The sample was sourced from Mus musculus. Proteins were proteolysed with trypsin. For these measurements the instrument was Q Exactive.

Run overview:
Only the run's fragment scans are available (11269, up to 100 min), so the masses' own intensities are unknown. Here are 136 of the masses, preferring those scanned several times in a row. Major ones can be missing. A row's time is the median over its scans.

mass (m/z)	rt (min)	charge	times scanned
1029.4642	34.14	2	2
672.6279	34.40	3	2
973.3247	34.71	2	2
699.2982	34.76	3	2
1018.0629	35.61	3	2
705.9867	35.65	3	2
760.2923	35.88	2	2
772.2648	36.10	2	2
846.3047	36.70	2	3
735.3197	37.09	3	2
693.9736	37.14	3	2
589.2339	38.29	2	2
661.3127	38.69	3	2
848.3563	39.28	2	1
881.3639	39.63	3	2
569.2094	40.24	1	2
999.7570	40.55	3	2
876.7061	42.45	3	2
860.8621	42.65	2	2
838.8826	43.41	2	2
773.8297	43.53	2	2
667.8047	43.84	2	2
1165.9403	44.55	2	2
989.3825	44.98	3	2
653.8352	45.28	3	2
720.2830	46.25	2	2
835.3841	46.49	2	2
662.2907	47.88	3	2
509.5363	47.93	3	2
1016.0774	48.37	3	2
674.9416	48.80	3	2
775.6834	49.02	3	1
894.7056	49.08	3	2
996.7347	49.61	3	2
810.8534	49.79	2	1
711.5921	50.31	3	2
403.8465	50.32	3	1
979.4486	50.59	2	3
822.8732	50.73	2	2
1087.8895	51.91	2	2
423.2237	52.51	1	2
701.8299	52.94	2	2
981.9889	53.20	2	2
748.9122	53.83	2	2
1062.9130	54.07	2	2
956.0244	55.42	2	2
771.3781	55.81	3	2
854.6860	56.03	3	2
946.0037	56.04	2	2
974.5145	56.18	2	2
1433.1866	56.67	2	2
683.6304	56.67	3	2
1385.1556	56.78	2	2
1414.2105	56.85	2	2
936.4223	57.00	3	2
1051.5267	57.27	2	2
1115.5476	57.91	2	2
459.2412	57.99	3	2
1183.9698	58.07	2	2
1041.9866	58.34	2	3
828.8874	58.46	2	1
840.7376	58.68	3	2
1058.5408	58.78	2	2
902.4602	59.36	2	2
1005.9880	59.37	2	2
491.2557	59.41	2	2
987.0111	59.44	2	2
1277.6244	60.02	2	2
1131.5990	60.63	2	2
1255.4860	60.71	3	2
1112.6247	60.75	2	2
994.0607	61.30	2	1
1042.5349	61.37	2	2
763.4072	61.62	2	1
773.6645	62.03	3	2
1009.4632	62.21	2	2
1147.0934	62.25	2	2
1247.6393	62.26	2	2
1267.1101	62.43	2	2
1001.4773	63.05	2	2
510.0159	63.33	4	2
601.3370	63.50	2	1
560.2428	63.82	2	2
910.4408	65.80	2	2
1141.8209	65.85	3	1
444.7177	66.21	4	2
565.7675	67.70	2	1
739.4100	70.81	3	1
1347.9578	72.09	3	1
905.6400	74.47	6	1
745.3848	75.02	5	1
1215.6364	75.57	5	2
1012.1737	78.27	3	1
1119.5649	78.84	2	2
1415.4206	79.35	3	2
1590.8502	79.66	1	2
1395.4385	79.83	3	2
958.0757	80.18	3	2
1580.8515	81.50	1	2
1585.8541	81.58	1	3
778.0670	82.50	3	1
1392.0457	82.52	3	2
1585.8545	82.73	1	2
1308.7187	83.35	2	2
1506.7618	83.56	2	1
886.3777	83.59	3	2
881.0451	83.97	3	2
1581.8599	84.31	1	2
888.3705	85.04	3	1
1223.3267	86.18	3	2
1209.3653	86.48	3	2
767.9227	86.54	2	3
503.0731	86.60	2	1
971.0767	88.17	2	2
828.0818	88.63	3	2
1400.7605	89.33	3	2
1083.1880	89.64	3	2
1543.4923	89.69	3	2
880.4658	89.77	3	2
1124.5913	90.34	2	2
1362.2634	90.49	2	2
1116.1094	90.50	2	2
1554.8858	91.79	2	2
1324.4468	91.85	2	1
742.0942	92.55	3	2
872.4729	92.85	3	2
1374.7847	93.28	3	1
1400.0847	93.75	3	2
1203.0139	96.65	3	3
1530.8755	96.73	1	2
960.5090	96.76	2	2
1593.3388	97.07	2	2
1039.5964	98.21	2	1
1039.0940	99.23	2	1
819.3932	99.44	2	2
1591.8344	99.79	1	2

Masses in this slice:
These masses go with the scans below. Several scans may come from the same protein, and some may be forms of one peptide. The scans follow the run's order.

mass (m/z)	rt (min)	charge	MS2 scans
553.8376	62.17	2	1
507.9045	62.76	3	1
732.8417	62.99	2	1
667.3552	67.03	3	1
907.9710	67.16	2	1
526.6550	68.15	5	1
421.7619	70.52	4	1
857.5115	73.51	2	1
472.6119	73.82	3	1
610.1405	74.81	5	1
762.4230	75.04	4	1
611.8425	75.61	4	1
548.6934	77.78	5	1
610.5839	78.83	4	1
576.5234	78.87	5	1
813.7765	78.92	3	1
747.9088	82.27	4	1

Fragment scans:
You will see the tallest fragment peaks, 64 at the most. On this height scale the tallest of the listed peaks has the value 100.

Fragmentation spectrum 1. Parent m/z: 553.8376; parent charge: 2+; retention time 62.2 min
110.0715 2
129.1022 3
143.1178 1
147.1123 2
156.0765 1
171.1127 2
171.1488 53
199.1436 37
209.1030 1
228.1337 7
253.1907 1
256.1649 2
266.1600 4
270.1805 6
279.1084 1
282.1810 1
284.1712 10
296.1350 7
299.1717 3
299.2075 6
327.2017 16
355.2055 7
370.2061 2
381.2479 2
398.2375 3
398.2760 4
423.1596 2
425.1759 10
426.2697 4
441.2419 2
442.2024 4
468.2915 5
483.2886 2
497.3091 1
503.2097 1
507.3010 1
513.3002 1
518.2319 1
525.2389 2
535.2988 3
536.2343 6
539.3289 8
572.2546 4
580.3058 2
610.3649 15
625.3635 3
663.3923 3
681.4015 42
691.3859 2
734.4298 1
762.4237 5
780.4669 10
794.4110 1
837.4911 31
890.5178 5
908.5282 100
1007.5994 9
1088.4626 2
Interpretation: VVAGVAAALAHK
Assignment confidence: 99%
From: a variant or close relative of Hemoglobin subunit beta-1 (Hbb-b1, P02088)
Matched peaks: immonium H = 110.0715, y1-H2O = 129.1022, int VA-CO = 143.1178, y1 = 147.1123, int VA = 171.1127, a2 = 171.1488, b2 = 199.1436, int AH = 209.1030, int VAG = 228.1337, int AAL = 256.1649, y2-H2O = 266.1600, b3 = 270.1805, y2 = 284.1712, int AGVA = 299.1717, a4 = 299.2075, b4 = 327.2017, y3 = 355.2055, a5 = 398.2760, b5 = 426.2697, y4 = 468.2915, b6 = 497.3091, y5 = 539.3289, y6 = 610.3649, y7 = 681.4015, y8 = 780.4669, y9 = 837.4911, y10 = 908.5282, y11 = 1007.5994

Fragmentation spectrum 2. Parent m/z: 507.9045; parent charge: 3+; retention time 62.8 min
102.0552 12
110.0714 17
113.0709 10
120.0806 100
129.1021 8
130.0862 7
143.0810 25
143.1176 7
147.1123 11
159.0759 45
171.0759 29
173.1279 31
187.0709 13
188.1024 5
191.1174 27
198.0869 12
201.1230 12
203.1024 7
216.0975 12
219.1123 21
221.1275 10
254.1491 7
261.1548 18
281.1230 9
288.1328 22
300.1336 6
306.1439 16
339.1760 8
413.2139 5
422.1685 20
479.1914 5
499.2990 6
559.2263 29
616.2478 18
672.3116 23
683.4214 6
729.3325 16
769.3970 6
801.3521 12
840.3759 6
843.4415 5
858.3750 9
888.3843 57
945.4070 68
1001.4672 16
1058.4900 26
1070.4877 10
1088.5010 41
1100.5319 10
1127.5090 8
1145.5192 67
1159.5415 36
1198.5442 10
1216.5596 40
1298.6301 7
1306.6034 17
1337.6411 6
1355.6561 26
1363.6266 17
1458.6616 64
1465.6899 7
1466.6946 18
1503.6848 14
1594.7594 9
Interpretation: GTFASLSELH(+57.02)C(+57.02)DK
Assignment confidence: 50%
Alternatives: GTFASLSE(+57.02)LHC(+57.02)DK [10%]; GTFASLSELHC(+57.02)D(+57.02)K [10%]
The fragments leave the site open.
From: Hemoglobin subunit beta-1 (Hbb-b1, P02088) (or a close relative), if the peptide is right
Matched peaks (best match): immonium E = 102.0552, immonium H = 110.0714, immonium F = 120.0806, y1-H2O = 129.1021, y1-NH3 = 130.0862, y1 = 147.1123, b2 = 159.0759, int SL-CO = 173.1279, int FA-CO = 191.1174, int SL = 201.1230, int FA = 219.1123, b3-H2O = 288.1328, b3 = 306.1439, y3 = 422.1685, y4 = 616.2478, y5 = 729.3325, y6 = 858.3750, y7 = 945.4070, y8 = 1058.4900, b10 = 1100.5319, y9-H2O = 1127.5090, y9 = 1145.5192, y10-H2O = 1198.5442, y10 = 1216.5596, y11 = 1363.6266

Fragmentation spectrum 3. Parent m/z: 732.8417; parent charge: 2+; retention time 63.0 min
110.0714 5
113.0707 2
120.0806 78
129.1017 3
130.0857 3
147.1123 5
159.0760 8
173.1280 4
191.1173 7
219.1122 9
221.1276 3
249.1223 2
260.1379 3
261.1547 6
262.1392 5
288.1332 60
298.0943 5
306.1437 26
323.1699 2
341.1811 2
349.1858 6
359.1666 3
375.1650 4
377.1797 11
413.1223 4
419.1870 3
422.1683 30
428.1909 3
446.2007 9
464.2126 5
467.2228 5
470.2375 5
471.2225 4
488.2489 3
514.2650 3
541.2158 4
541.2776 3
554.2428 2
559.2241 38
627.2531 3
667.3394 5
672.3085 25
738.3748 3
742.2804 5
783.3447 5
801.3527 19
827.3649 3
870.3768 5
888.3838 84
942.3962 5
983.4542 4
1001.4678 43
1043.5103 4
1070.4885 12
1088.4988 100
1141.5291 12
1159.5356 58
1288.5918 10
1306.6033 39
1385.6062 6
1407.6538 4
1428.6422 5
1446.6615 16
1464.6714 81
Interpretation: GTFASLSELHC(+57.02)DK
Assignment confidence: 99%
From: Hemoglobin subunit beta-1 (Hbb-b1, P02088) (or a close relative)
Matched peaks: immonium H = 110.0714, immonium F = 120.0806, y1-H2O = 129.1017, y1-NH3 = 130.0857, y1 = 147.1123, b2 = 159.0760, int FA-CO = 191.1173, int FA = 219.1122, int TF-CO = 221.1276, int TF = 249.1223, y2 = 262.1392, b3-H2O = 288.1332, int HC(+57.02) = 298.0943, b3 = 306.1437, a4 = 349.1858, b4-H2O = 359.1666, b4 = 377.1797, int HC(+57.02)D = 413.1223, y3 = 422.1683, b5-H2O = 446.2007, b5 = 464.2126, int SELH = 467.2228, y4-H2O = 541.2158, y4 = 559.2241, y5 = 672.3085, y6-H2O = 783.3447, y6 = 801.3527, y7-H2O = 870.3768, y7 = 888.3838, y8-H2O = 983.4542, y8 = 1001.4678, b10 = 1043.5103, y9-H2O = 1070.4885, y9 = 1088.4988, y10-H2O = 1141.5291, y10 = 1159.5356, y11-H2O = 1288.5918, y11 = 1306.6033, y12 = 1407.6538, prec = 1464.6714

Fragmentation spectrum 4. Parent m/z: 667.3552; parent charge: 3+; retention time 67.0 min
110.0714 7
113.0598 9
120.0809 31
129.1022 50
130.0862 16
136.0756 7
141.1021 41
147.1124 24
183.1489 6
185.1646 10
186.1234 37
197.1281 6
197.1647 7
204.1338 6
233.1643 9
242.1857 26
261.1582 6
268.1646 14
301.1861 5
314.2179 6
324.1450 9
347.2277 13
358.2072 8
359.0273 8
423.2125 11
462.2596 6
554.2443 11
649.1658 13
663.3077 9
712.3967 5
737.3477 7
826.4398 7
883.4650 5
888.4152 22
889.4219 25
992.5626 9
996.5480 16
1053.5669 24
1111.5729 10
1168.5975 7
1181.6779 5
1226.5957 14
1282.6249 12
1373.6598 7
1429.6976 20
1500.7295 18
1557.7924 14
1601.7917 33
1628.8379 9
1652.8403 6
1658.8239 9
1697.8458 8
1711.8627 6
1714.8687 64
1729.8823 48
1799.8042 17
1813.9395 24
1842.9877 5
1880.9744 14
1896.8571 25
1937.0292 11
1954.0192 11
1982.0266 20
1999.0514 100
Interpretation: unidentified

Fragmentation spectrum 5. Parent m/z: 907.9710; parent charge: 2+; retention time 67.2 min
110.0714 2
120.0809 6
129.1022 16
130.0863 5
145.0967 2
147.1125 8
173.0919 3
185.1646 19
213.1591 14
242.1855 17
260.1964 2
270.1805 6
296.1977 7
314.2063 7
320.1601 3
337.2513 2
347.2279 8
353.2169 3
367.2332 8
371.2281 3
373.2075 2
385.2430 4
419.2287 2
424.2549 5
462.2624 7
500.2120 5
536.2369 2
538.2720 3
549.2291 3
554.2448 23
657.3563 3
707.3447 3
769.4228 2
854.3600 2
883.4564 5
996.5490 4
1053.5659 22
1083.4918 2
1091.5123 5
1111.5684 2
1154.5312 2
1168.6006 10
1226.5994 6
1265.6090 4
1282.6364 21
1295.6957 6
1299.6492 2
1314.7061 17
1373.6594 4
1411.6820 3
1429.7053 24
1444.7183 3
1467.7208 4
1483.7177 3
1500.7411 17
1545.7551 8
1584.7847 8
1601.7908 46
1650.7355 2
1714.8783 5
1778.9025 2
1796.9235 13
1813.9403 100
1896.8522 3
Interpretation: VITAFNDDLNHLDSLK
Assignment confidence: 90%
From: a variant or close relative of Hemoglobin subunit beta-1 (Hbb-b1, P02088)
Matched peaks: immonium H = 110.0714, immonium F = 120.0809, y1-H2O = 129.1022, y1-NH3 = 130.0863, y1 = 147.1125, a2 = 185.1646, b2 = 213.1591, y2-H2O = 242.1855, y2 = 260.1964, b3-H2O = 296.1977, b3 = 314.2063, int TAF = 320.1601, y3 = 347.2279, b4-H2O = 367.2332, b4 = 385.2430, y11-H2O = 1265.6090, y13-H2O = 1483.7177

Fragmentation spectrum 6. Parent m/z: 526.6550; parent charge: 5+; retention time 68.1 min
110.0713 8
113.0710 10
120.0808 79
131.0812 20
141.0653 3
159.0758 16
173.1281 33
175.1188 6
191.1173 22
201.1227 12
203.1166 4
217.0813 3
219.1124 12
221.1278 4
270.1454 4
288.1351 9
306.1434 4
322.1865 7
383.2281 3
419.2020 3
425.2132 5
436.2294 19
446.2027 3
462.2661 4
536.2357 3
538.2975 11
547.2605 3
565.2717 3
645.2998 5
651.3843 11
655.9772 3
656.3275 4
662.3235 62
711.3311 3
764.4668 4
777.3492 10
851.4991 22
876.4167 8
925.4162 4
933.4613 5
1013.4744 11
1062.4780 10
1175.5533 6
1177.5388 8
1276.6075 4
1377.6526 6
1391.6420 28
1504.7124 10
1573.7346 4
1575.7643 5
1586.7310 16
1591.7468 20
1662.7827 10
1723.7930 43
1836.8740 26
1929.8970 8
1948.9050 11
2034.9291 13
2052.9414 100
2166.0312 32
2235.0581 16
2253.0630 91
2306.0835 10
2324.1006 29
Interpretation: GTFASLSELHC(+57.02)D(+57.02)KLHVDPENFR
Assignment confidence: 30%
Alternatives: GTFASLSELHC(+57.02)DK(+57.02)LHVDPENFR [30%]; GTFASLSELH(+57.02)C(+57.02)DKLHVDPENFR [10%]
The fragments leave the site open.
From: Hemoglobin subunit beta-1 (Hbb-b1, P02088) (or a close relative), if the peptide is right
Matched peaks (best match): immonium H = 110.0713, immonium F = 120.0808, a2 = 131.0812, b2-H2O = 141.0653, b2 = 159.0758, int SL-CO = 173.1281, y1 = 175.1188, int FA-CO = 191.1173, int SL = 201.1227, int SE = 217.0813, int FA = 219.1124, b3-H2O = 288.1351, b3 = 306.1434, y2 = 322.1865, y3-NH3 = 419.2020, y3 = 436.2294, b5-H2O = 446.2027, y4-H2O = 547.2605, y4 = 565.2717, y5-NH3 = 645.2998, y15(3+) = 655.9772, y5 = 662.3235, y6 = 777.3492, y7 = 876.4167, y8 = 1013.4744, y12 = 1586.7310, y13 = 1723.7930, y14 = 1836.8740, y15-NH3 = 1948.9050, y16-H2O = 2034.9291, y16 = 2052.9414, y17 = 2166.0312, y18-H2O = 2235.0581, y18 = 2253.0630, y19-H2O = 2306.0835, y19 = 2324.1006

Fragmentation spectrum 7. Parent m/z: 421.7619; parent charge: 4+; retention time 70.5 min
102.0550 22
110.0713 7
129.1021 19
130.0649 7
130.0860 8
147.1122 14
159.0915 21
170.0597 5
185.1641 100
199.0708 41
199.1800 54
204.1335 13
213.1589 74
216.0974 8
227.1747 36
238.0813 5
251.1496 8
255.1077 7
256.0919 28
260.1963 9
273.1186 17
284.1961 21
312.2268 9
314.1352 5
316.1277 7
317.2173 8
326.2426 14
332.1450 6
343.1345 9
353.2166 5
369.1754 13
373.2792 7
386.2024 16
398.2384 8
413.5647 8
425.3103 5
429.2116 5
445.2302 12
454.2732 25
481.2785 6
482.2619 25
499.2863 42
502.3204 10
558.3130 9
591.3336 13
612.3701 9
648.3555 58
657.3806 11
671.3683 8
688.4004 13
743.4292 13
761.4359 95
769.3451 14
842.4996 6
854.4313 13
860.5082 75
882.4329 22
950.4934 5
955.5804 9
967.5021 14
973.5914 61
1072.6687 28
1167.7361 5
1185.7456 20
Interpretation: LLGNTIVIVLGHHLGK
Assignment confidence: 99%
From: a variant or close relative of Hemoglobin subunit beta-1 (Hbb-b1, P02088)
Matched peaks: immonium H = 110.0713, y1-H2O = 129.1021, y1-NH3 = 130.0860, y1 = 147.1122, int IV-CO = 185.1641, a2 = 199.1800, y2 = 204.1335, int IV = 213.1589, int NT = 216.0974, b2 = 227.1747, int HL = 251.1496, int GNT-H2O = 255.1077, int GNT = 273.1186, b3 = 284.1961, int VIV = 312.2268, y3 = 317.2173, int IVI = 326.2426, int GHH = 332.1450, int LGNT = 386.2024, b4 = 398.2384, int IVIV = 425.3103, int LGHH = 445.2302, y4 = 454.2732, b5-H2O = 481.2785, b5-NH3 = 482.2619, b5 = 499.2863, y5 = 591.3336, b6 = 612.3701, y6 = 648.3555, y7 = 761.4359, y8 = 860.5082, y9 = 973.5914, y10 = 1072.6687, y11 = 1185.7456

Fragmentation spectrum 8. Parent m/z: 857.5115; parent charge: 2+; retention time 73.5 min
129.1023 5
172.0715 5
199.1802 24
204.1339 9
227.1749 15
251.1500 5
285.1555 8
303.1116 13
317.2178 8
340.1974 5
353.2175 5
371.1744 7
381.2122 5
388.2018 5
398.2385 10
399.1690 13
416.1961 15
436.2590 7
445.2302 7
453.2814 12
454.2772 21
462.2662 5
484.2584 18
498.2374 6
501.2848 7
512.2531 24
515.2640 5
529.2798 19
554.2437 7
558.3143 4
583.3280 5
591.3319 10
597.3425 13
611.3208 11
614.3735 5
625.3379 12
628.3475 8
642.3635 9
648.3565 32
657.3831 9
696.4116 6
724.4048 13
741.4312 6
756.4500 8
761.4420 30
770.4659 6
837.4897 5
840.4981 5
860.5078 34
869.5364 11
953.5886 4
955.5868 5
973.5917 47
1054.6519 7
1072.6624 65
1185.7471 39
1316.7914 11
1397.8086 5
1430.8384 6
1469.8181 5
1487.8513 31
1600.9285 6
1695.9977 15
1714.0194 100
Interpretation: LLGNMIVIVLGHHLGK
Assignment confidence: 99%
From: Hemoglobin subunit beta-1 (Hbb-b1, P02088) (or a close relative)
Matched peaks: y1-H2O = 129.1023, int GN = 172.0715, a2 = 199.1802, y2 = 204.1339, b2 = 227.1749, int HL = 251.1500, int LGN = 285.1555, int GNM = 303.1116, y3 = 317.2178, b4-NH3 = 381.2122, b4 = 398.2385, int LGNM = 416.1961, int LGHH = 445.2302, y4 = 454.2772, a5 = 501.2848, b5-NH3 = 512.2531, b5 = 529.2798, y5 = 591.3319, b6-NH3 = 625.3379, b6 = 642.3635, y6 = 648.3565, b7-NH3 = 724.4048, b7 = 741.4312, y7 = 761.4420, b8-NH3 = 837.4897, y8 = 860.5078, b9 = 953.5886, y9 = 973.5917, y10 = 1072.6624, y11 = 1185.7471, y12 = 1316.7914, b13 = 1397.8086, y13 = 1430.8384, y14 = 1487.8513, y15 = 1600.9285, prec = 1714.0194

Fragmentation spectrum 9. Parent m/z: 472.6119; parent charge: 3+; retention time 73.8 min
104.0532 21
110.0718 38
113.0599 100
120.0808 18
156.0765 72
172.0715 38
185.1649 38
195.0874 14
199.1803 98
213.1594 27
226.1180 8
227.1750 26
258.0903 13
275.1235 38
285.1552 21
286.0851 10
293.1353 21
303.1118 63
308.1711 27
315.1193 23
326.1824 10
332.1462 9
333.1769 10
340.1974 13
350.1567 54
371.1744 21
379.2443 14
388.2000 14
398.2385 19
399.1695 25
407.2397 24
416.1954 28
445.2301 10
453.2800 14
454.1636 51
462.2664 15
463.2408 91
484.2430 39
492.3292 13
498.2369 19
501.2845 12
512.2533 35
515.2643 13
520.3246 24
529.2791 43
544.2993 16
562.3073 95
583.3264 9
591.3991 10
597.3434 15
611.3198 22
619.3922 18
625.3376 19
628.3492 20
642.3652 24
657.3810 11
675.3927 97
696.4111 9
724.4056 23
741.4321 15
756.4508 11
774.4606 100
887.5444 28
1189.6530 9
Relative to scan 8, this peptide measures about 298.19 Da lighter. The peaks in common include scan 8's b2, b4, b5, b6 and b7. Shifted by that mass: scan 8's y4 to 156.0765 (y1 here), y5 to 293.1353 (y2 here), y6 to 350.1567 (y3 here), y7 to 463.2408 (y4 here), y8 to 562.3073 (y5 here).
Interpretation: LLGNMIVIVLGHH
Assignment confidence: 99%
From: Hemoglobin subunit beta-1 (Hbb-b1, P02088) (or a close relative)
Matched peaks: immonium M = 104.0532, immonium H = 110.0718, y1 = 156.0765, int GN = 172.0715, int IV-CO = 185.1649, int GH = 195.0874, a2 = 199.1803, int IV = 213.1594, b2 = 227.1750, y2-H2O = 275.1235, int LGN = 285.1552, y2 = 293.1353, int GNM = 303.1118, int LGH = 308.1711, y3-H2O = 332.1462, y3 = 350.1567, b4 = 398.2385, int VLGH = 407.2397, int LGNM = 416.1954, y4-H2O = 445.2301, y4 = 463.2408, a5 = 501.2845, b5-NH3 = 512.2533, b5 = 529.2791, y5 = 562.3073, b6-NH3 = 625.3376, b6 = 642.3652, y6 = 675.3927, b7-NH3 = 724.4056, b7 = 741.4321, y7 = 774.4606, y8 = 887.5444, y11 = 1189.6530

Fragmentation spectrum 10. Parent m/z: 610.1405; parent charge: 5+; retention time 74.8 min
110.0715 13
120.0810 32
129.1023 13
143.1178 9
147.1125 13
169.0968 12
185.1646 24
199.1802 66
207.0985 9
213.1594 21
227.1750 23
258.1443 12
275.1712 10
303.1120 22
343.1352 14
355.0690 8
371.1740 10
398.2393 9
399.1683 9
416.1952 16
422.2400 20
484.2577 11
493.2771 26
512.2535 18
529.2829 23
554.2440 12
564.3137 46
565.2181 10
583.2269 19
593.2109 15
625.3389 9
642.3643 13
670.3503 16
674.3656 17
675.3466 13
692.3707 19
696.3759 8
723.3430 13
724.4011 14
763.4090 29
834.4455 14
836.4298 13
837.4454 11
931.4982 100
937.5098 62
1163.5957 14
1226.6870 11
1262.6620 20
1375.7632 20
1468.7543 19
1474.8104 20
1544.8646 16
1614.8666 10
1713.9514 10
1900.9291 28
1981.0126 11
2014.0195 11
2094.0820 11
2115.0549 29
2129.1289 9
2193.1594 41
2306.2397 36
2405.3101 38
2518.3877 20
Interpretation: LLGNMIVIVLGHH(+57.02)LGKDFTPAAQAAFQK
Assignment confidence: 25%
Alternatives: LLGNMIVIVLGH(+57.02)HLGKDFTPAAQAAFQK [25%]; LLGNMIVIVLGHHLGKD(+57.02)FTPAAQAAFQK [10%]; LLGNMIVIVLGHHLGK(+57.02)DFTPAAQAAFQK [10%]
The fragments leave the site open.
From: Hemoglobin subunit beta-1 (Hbb-b1, P02088) (or a close relative), if the peptide is right
Matched peaks (best match): immonium H = 110.0715, immonium F = 120.0810, y1-H2O = 129.1023, y1 = 147.1125, int PA = 169.0968, int IV-CO = 185.1646, a2 = 199.1802, int IV = 213.1594, b2 = 227.1750, y2-NH3 = 258.1443, y2 = 275.1712, int GNM = 303.1120, b4 = 398.2393, int LGNM = 416.1952, y3 = 422.2400, y4 = 493.2771, b5-NH3 = 512.2535, b5 = 529.2829, y5 = 564.3137, b6-NH3 = 625.3389, b6 = 642.3643, y6-NH3 = 675.3466, y6 = 692.3707, b7-NH3 = 724.4011, y7 = 763.4090, y8 = 834.4455, y9 = 931.4982, y18 = 1981.0126, y19 = 2094.0820, y20 = 2193.1594, y21 = 2306.2397, y22 = 2405.3101, y23 = 2518.3877

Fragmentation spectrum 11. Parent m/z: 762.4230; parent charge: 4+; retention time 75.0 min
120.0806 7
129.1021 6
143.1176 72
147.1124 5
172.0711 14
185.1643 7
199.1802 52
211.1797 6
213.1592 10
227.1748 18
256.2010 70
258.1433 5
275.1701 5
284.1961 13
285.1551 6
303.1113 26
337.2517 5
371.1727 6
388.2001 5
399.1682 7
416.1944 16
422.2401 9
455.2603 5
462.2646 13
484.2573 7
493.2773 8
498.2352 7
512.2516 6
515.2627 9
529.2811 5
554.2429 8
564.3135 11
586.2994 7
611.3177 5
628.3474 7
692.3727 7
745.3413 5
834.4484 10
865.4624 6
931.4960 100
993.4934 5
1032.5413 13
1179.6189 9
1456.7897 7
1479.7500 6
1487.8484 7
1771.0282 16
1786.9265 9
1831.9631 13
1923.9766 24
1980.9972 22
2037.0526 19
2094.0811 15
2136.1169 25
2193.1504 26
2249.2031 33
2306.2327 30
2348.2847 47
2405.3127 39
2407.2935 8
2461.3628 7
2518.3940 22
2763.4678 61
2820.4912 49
Interpretation: LLGNMIVIVLGH(+57.02)HLGKDFTPAAQAAFQK
Assignment confidence: 40%
Alternatives: LLGNMIVIVLGHH(+57.02)LGKDFTPAAQAAFQK [20%]
The fragments leave the site open.
From: Hemoglobin subunit beta-1 (Hbb-b1, P02088) (or a close relative), if the peptide is right
Matched peaks (best match): immonium F = 120.0806, y1-H2O = 129.1021, y1 = 147.1124, int GN = 172.0711, int IV-CO = 185.1643, a2 = 199.1802, int IV = 213.1592, b2 = 227.1748, a3 = 256.2010, y2-NH3 = 258.1433, y2 = 275.1701, b3 = 284.1961, int LGN = 285.1551, int GNM = 303.1113, int LGNM = 416.1944, y3 = 422.2401, y4 = 493.2773, b5-NH3 = 512.2516, b5 = 529.2811, y5 = 564.3135, y6 = 692.3727, y8 = 834.4484, y16(2+) = 865.4624, y9 = 931.4960, y10 = 1032.5413, y11 = 1179.6189, y14 = 1479.7500, y17 = 1923.9766, y18 = 1980.9972, y19 = 2094.0811, y20 = 2193.1504, y21 = 2306.2327, y22 = 2405.3127, y23 = 2518.3940, y25 = 2763.4678, y26 = 2820.4912

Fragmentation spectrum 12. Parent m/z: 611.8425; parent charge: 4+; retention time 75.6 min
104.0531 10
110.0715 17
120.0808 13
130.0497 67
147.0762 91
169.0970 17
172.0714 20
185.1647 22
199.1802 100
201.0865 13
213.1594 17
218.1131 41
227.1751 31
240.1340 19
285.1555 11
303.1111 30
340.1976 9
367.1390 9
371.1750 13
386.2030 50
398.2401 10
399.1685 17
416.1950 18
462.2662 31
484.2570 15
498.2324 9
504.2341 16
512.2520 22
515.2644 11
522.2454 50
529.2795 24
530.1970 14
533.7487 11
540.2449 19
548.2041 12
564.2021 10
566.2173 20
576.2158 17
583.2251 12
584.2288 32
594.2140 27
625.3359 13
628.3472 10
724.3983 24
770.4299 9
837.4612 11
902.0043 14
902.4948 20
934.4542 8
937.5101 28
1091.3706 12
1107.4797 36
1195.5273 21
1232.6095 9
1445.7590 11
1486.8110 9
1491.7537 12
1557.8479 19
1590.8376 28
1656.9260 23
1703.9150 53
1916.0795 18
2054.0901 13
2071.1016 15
Compared with scan 8, the neutral mass is about 730.33 Da heavier. Recurring here: scan 8's b2, b4 and b5. Moved by the same mass: that scan's y2 to 934.4542 (y9 here), y8 to 1590.8376 (y15 here), y9 to 1703.9150 (y16 here), y11 to 1916.0795 (y18 here).
Interpretation: LLGNMIVIVLGHHLGKDFTPAAQ
Assignment confidence: 99%
From: Hemoglobin subunit beta-1 (Hbb-b1, P02088) (or a close relative)
Matched peaks: immonium M = 104.0531, immonium H = 110.0715, immonium F = 120.0808, y1-NH3 = 130.0497, y1 = 147.0762, int PA = 169.0970, int GN = 172.0714, int IV-CO = 185.1647, a2 = 199.1802, y2-NH3 = 201.0865, int IV = 213.1594, y2 = 218.1131, b2 = 227.1751, int PAA = 240.1340, int LGN = 285.1555, int GNM = 303.1111, y4 = 386.2030, b4 = 398.2401, int LGNM = 416.1950, b5-NH3 = 512.2520, b5 = 529.2795, b6-NH3 = 625.3359, b7-NH3 = 724.3983, y17(2+) = 902.0043, y9 = 934.4542, y15 = 1590.8376, y16 = 1703.9150, y18 = 1916.0795

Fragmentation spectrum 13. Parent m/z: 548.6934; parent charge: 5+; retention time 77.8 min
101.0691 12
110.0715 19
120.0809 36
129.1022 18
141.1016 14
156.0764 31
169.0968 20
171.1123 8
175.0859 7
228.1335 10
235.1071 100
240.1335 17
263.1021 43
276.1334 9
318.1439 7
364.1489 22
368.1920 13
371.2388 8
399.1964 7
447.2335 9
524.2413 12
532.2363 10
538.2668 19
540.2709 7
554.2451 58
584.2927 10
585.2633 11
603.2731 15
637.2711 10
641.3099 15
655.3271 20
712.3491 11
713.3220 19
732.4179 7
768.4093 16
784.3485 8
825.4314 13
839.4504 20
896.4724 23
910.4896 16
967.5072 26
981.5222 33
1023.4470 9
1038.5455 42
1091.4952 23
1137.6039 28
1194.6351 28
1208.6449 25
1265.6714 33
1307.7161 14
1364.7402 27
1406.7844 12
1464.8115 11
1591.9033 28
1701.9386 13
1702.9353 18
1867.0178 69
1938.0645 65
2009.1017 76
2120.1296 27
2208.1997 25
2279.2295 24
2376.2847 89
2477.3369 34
Interpretation: DFTPAAQAAFQKVVAGVAAALAH(+57.02)KYH
Assignment confidence: 55%
Alternatives: DFTPAAQAAFQK(+57.02)VVAGVAAALAHKYH [5%]
The fragments leave the site open.
From: a variant or close relative of Hemoglobin subunit beta-1 (Hbb-b1, P02088), if the peptide is right
Matched peaks (best match): immonium Q = 101.0691, immonium H = 110.0715, immonium F = 120.0809, int PA-CO = 141.1016, y1 = 156.0764, int PA = 169.0968, int VA = 171.1123, int VAG = 228.1335, a2 = 235.1071, int PAA = 240.1335, b2 = 263.1021, int FQ = 276.1334, b3 = 364.1489, int PAAQ = 368.1920, y3 = 447.2335, b5 = 532.2363, b6-H2O = 585.2633, b6 = 603.2731, y4 = 641.3099, y5 = 712.3491, b7-H2O = 713.3220, y6 = 825.4314, y7 = 896.4724, y8 = 967.5072, y9 = 1038.5455, y10 = 1137.6039, y11 = 1194.6351, y12 = 1265.6714, y13 = 1364.7402, y15 = 1591.9033, y16-NH3 = 1702.9353, y17 = 1867.0178, y18 = 1938.0645, y19 = 2009.1017, y20-NH3 = 2120.1296, y21 = 2208.1997, y22 = 2279.2295, y23 = 2376.2847, y24 = 2477.3369

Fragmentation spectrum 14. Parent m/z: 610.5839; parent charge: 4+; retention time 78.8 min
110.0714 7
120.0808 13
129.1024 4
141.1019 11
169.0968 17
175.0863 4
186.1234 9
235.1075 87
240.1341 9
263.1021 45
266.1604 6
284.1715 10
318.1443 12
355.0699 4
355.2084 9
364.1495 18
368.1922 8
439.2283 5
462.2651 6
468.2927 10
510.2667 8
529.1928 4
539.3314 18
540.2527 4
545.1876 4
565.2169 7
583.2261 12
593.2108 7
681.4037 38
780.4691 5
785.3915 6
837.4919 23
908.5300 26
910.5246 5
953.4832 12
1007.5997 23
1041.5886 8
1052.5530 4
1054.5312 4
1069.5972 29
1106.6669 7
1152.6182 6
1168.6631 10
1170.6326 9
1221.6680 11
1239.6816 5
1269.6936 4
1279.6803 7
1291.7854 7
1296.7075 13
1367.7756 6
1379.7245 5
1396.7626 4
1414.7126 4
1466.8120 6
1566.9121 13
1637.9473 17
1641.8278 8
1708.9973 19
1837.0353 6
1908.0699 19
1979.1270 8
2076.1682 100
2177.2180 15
Relative to scan 1, this peptide measures about 1332.65 Da heavier. Recurring here: that scan's y3, y4, y5, y7, y8, y9, y10 and y11.
Interpretation: DFTPAAQAAFQK(+57.02)VVAGVAAALAHK
Assignment confidence: 90%
From: a variant or close relative of Hemoglobin subunit beta-1 (Hbb-b1, P02088)
Matched peaks: immonium H = 110.0714, immonium F = 120.0808, y1-H2O = 129.1024, int PA-CO = 141.1019, int PA = 169.0968, a2 = 235.1075, int PAA = 240.1341, b2 = 263.1021, y2-H2O = 266.1604, y2 = 284.1715, y3 = 355.2084, b3 = 364.1495, int PAAQ = 368.1922, int PAAQA = 439.2283, y4 = 468.2927, int PAAQAA = 510.2667, y5 = 539.3314, y7 = 681.4037, y8 = 780.4691, y9 = 837.4919, y10 = 908.5300, y11 = 1007.5997, y12 = 1106.6669, y13 = 1291.7854, b13-H2O = 1414.7126, y15 = 1566.9121, y16 = 1637.9473, b16-H2O = 1641.8278, y17 = 1708.9973, y18 = 1837.0353, y19 = 1908.0699, y20 = 1979.1270, y21 = 2076.1682, y22 = 2177.2180

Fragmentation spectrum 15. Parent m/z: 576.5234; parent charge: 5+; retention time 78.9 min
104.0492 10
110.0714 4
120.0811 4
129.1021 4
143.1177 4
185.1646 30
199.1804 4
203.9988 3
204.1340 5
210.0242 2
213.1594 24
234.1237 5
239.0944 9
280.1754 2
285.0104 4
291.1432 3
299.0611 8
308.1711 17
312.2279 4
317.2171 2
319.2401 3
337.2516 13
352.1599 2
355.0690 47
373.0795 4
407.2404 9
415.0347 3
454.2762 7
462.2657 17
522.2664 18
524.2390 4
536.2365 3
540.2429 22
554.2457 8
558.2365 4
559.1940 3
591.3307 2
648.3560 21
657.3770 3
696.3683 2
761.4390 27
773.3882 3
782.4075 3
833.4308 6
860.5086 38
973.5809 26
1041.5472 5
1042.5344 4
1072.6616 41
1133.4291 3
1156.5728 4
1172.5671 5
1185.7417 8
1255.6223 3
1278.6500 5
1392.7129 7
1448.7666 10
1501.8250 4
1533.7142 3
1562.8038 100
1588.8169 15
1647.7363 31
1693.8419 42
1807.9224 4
Relative to scan 8, this peptide measures about 1164.57 Da heavier. The peaks in common include scan 8's y3, y4, y5, y6, y7, y8, y10 and y11. Moved by the same mass: that scan's b4 to 1562.8038 (b13 here), b5 to 1693.8419 (b14 here).
Interpretation: (+57.02)-LHVDPENFRLLGNMIVIVLGHHLGK
Assignment confidence: 70%
From: Hemoglobin subunit beta-1 (Hbb-b1, P02088) (or a close relative), if the peptide is right
Matched peaks: immonium H = 110.0714, immonium F = 120.0811, y1-H2O = 129.1021, a1 = 143.1177, int IV-CO = 185.1646, y2 = 204.1340, int IV = 213.1594, a2 = 280.1754, b2 = 308.1711, int VIV = 312.2279, y3 = 317.2171, int HVD = 352.1599, b3 = 407.2404, y4 = 454.2762, b4 = 522.2664, y5 = 591.3307, y6 = 648.3560, b11(2+) = 696.3683, y7 = 761.4390, b13-NH3(2+) = 773.3882, y8 = 860.5086, y10 = 1072.6616, y11 = 1185.7417, b10 = 1278.6500, b12 = 1448.7666, b13 = 1562.8038, b14 = 1693.8419

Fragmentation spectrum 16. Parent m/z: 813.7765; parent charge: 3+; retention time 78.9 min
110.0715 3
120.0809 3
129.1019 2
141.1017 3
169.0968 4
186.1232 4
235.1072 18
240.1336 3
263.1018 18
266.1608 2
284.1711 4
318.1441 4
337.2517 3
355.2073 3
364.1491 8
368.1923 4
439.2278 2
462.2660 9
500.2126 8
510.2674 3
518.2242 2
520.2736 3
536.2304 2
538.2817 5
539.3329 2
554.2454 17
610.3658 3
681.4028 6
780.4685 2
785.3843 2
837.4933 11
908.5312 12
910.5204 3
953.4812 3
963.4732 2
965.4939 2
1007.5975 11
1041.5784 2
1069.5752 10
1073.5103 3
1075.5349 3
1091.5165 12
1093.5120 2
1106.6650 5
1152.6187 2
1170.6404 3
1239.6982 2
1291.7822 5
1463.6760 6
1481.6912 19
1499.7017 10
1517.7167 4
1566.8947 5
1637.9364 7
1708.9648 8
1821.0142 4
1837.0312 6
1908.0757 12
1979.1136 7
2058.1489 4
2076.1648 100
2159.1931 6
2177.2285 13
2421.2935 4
Same neutral mass as scan 14, at another charge and at about the same time. Shared peaks include scan 14's y13, y15, y16, y18, y19, y20, y21 and y22.
Interpretation: DFTPAAQAAFQK(+57.02)VVAGVAAALAHK
Assignment confidence: 90%
From: a variant or close relative of Hemoglobin subunit beta-1 (Hbb-b1, P02088)
Matched peaks: immonium H = 110.0715, immonium F = 120.0809, y1-H2O = 129.1019, int PA-CO = 141.1017, int PA = 169.0968, a2 = 235.1072, int PAA = 240.1336, b2 = 263.1018, y2-H2O = 266.1608, y2 = 284.1711, y3 = 355.2073, b3 = 364.1491, int PAAQ = 368.1923, int PAAQA = 439.2278, int PAAQAA = 510.2674, y5 = 539.3329, y6 = 610.3658, y7 = 681.4028, y8 = 780.4685, y9 = 837.4933, y10 = 908.5312, y11 = 1007.5975, b22-H2O(2+) = 1069.5752, y12 = 1106.6650, y13 = 1291.7822, y15 = 1566.8947, y16 = 1637.9364, y18 = 1837.0312, y19 = 1908.0757, y20 = 1979.1136, y21 = 2076.1648, y22-H2O = 2159.1931, y22 = 2177.2285

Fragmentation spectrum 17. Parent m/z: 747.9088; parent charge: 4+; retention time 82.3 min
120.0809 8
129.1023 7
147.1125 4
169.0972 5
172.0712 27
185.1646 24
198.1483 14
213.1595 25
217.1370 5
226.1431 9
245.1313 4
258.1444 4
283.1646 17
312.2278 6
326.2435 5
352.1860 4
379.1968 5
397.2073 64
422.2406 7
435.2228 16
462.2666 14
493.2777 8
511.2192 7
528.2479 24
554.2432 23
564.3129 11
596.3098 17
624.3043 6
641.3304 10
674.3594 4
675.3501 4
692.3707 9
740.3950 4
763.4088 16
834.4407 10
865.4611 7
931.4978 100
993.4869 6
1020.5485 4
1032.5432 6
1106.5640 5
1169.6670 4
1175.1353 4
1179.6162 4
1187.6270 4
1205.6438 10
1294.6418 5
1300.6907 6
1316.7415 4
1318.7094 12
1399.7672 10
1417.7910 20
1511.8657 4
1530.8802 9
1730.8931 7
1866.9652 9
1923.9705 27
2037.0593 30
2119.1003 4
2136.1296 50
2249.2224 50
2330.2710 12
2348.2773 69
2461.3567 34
Interpretation: LLGN(-17.03)M(+15.99)IVIVLGHHLGKDFTPAAQAAFQK
Assignment confidence: 70%
From: Hemoglobin subunit beta-1 (Hbb-b1, P02088) (or a close relative), if the peptide is right
Matched peaks: immonium F = 120.0809, y1-H2O = 129.1023, y1 = 147.1125, int PA = 169.0972, int IV-CO = 185.1646, int IV = 213.1595, y2-NH3 = 258.1444, int VIV = 312.2278, int IVI = 326.2435, y3 = 422.2406, y4 = 493.2777, b5-NH3 = 511.2192, b5 = 528.2479, y5 = 564.3129, b6-NH3 = 624.3043, b6 = 641.3304, y6-NH3 = 675.3501, y6 = 692.3707, b7 = 740.3950, y7 = 763.4088, y8 = 834.4407, y16(2+) = 865.4611, y9 = 931.4978, b19-H2O(2+) = 1020.5485, y10 = 1032.5432, y11 = 1179.6162, y12 = 1294.6418, y17 = 1866.9652, y18 = 1923.9705, y19 = 2037.0593, y20-NH3 = 2119.1003, y20 = 2136.1296, y21 = 2249.2224, y22-H2O = 2330.2710, y22 = 2348.2773, y23 = 2461.3567

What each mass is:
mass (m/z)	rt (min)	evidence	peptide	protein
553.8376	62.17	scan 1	VVAGVAAALAHK	a variant or close relative of Hbb-b1
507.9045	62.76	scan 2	GTFASLSELH(+57.02)C(+57.02)DK (uncertain)	Hbb-b1 (or a close relative), if the peptide is right
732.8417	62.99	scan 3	GTFASLSELHC(+57.02)DK	Hbb-b1 (or a close relative)
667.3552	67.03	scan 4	unassigned	-
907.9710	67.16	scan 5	VITAFNDDLNHLDSLK	a variant or close relative of Hbb-b1
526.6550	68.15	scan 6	GTFASLSELHC(+57.02)D(+57.02)KLHVDPENFR (only a guess)	Hbb-b1 (or a close relative), if the peptide is right
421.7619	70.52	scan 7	LLGNTIVIVLGHHLGK	a variant or close relative of Hbb-b1
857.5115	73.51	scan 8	LLGNMIVIVLGHHLGK	Hbb-b1 (or a close relative)
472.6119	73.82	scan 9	LLGNMIVIVLGHH	Hbb-b1 (or a close relative)
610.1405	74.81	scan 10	LLGNMIVIVLGHH(+57.02)LGKDFTPAAQAAFQK (only a guess)	Hbb-b1 (or a close relative), if the peptide is right
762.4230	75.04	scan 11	LLGNMIVIVLGH(+57.02)HLGKDFTPAAQAAFQK (only a guess)	Hbb-b1 (or a close relative), if the peptide is right
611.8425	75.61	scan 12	LLGNMIVIVLGHHLGKDFTPAAQ	Hbb-b1 (or a close relative)
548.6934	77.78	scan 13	DFTPAAQAAFQKVVAGVAAALAH(+57.02)KYH (uncertain)	a variant or close relative of Hbb-b1, if the peptide is right
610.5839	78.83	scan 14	DFTPAAQAAFQK(+57.02)VVAGVAAALAHK	a variant or close relative of Hbb-b1
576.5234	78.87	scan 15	(+57.02)-LHVDPENFRLLGNMIVIVLGHHLGK (uncertain)	Hbb-b1 (or a close relative), if the peptide is right
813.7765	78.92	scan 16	DFTPAAQAAFQK(+57.02)VVAGVAAALAHK	a variant or close relative of Hbb-b1
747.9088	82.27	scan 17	LLGN(-17.03)M(+15.99)IVIVLGHHLGKDFTPAAQAAFQK (uncertain)	Hbb-b1 (or a close relative), if the peptide is right

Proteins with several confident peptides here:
- Scans 1, 3, 5, 7, 8, 9, 12, 14 and 16: 8 peptides of Hemoglobin subunit beta-1 (Hbb-b1, P02088) or of its close relatives. Scans 2, 6, 10, 11, 13, 15 and 17 may belong here too.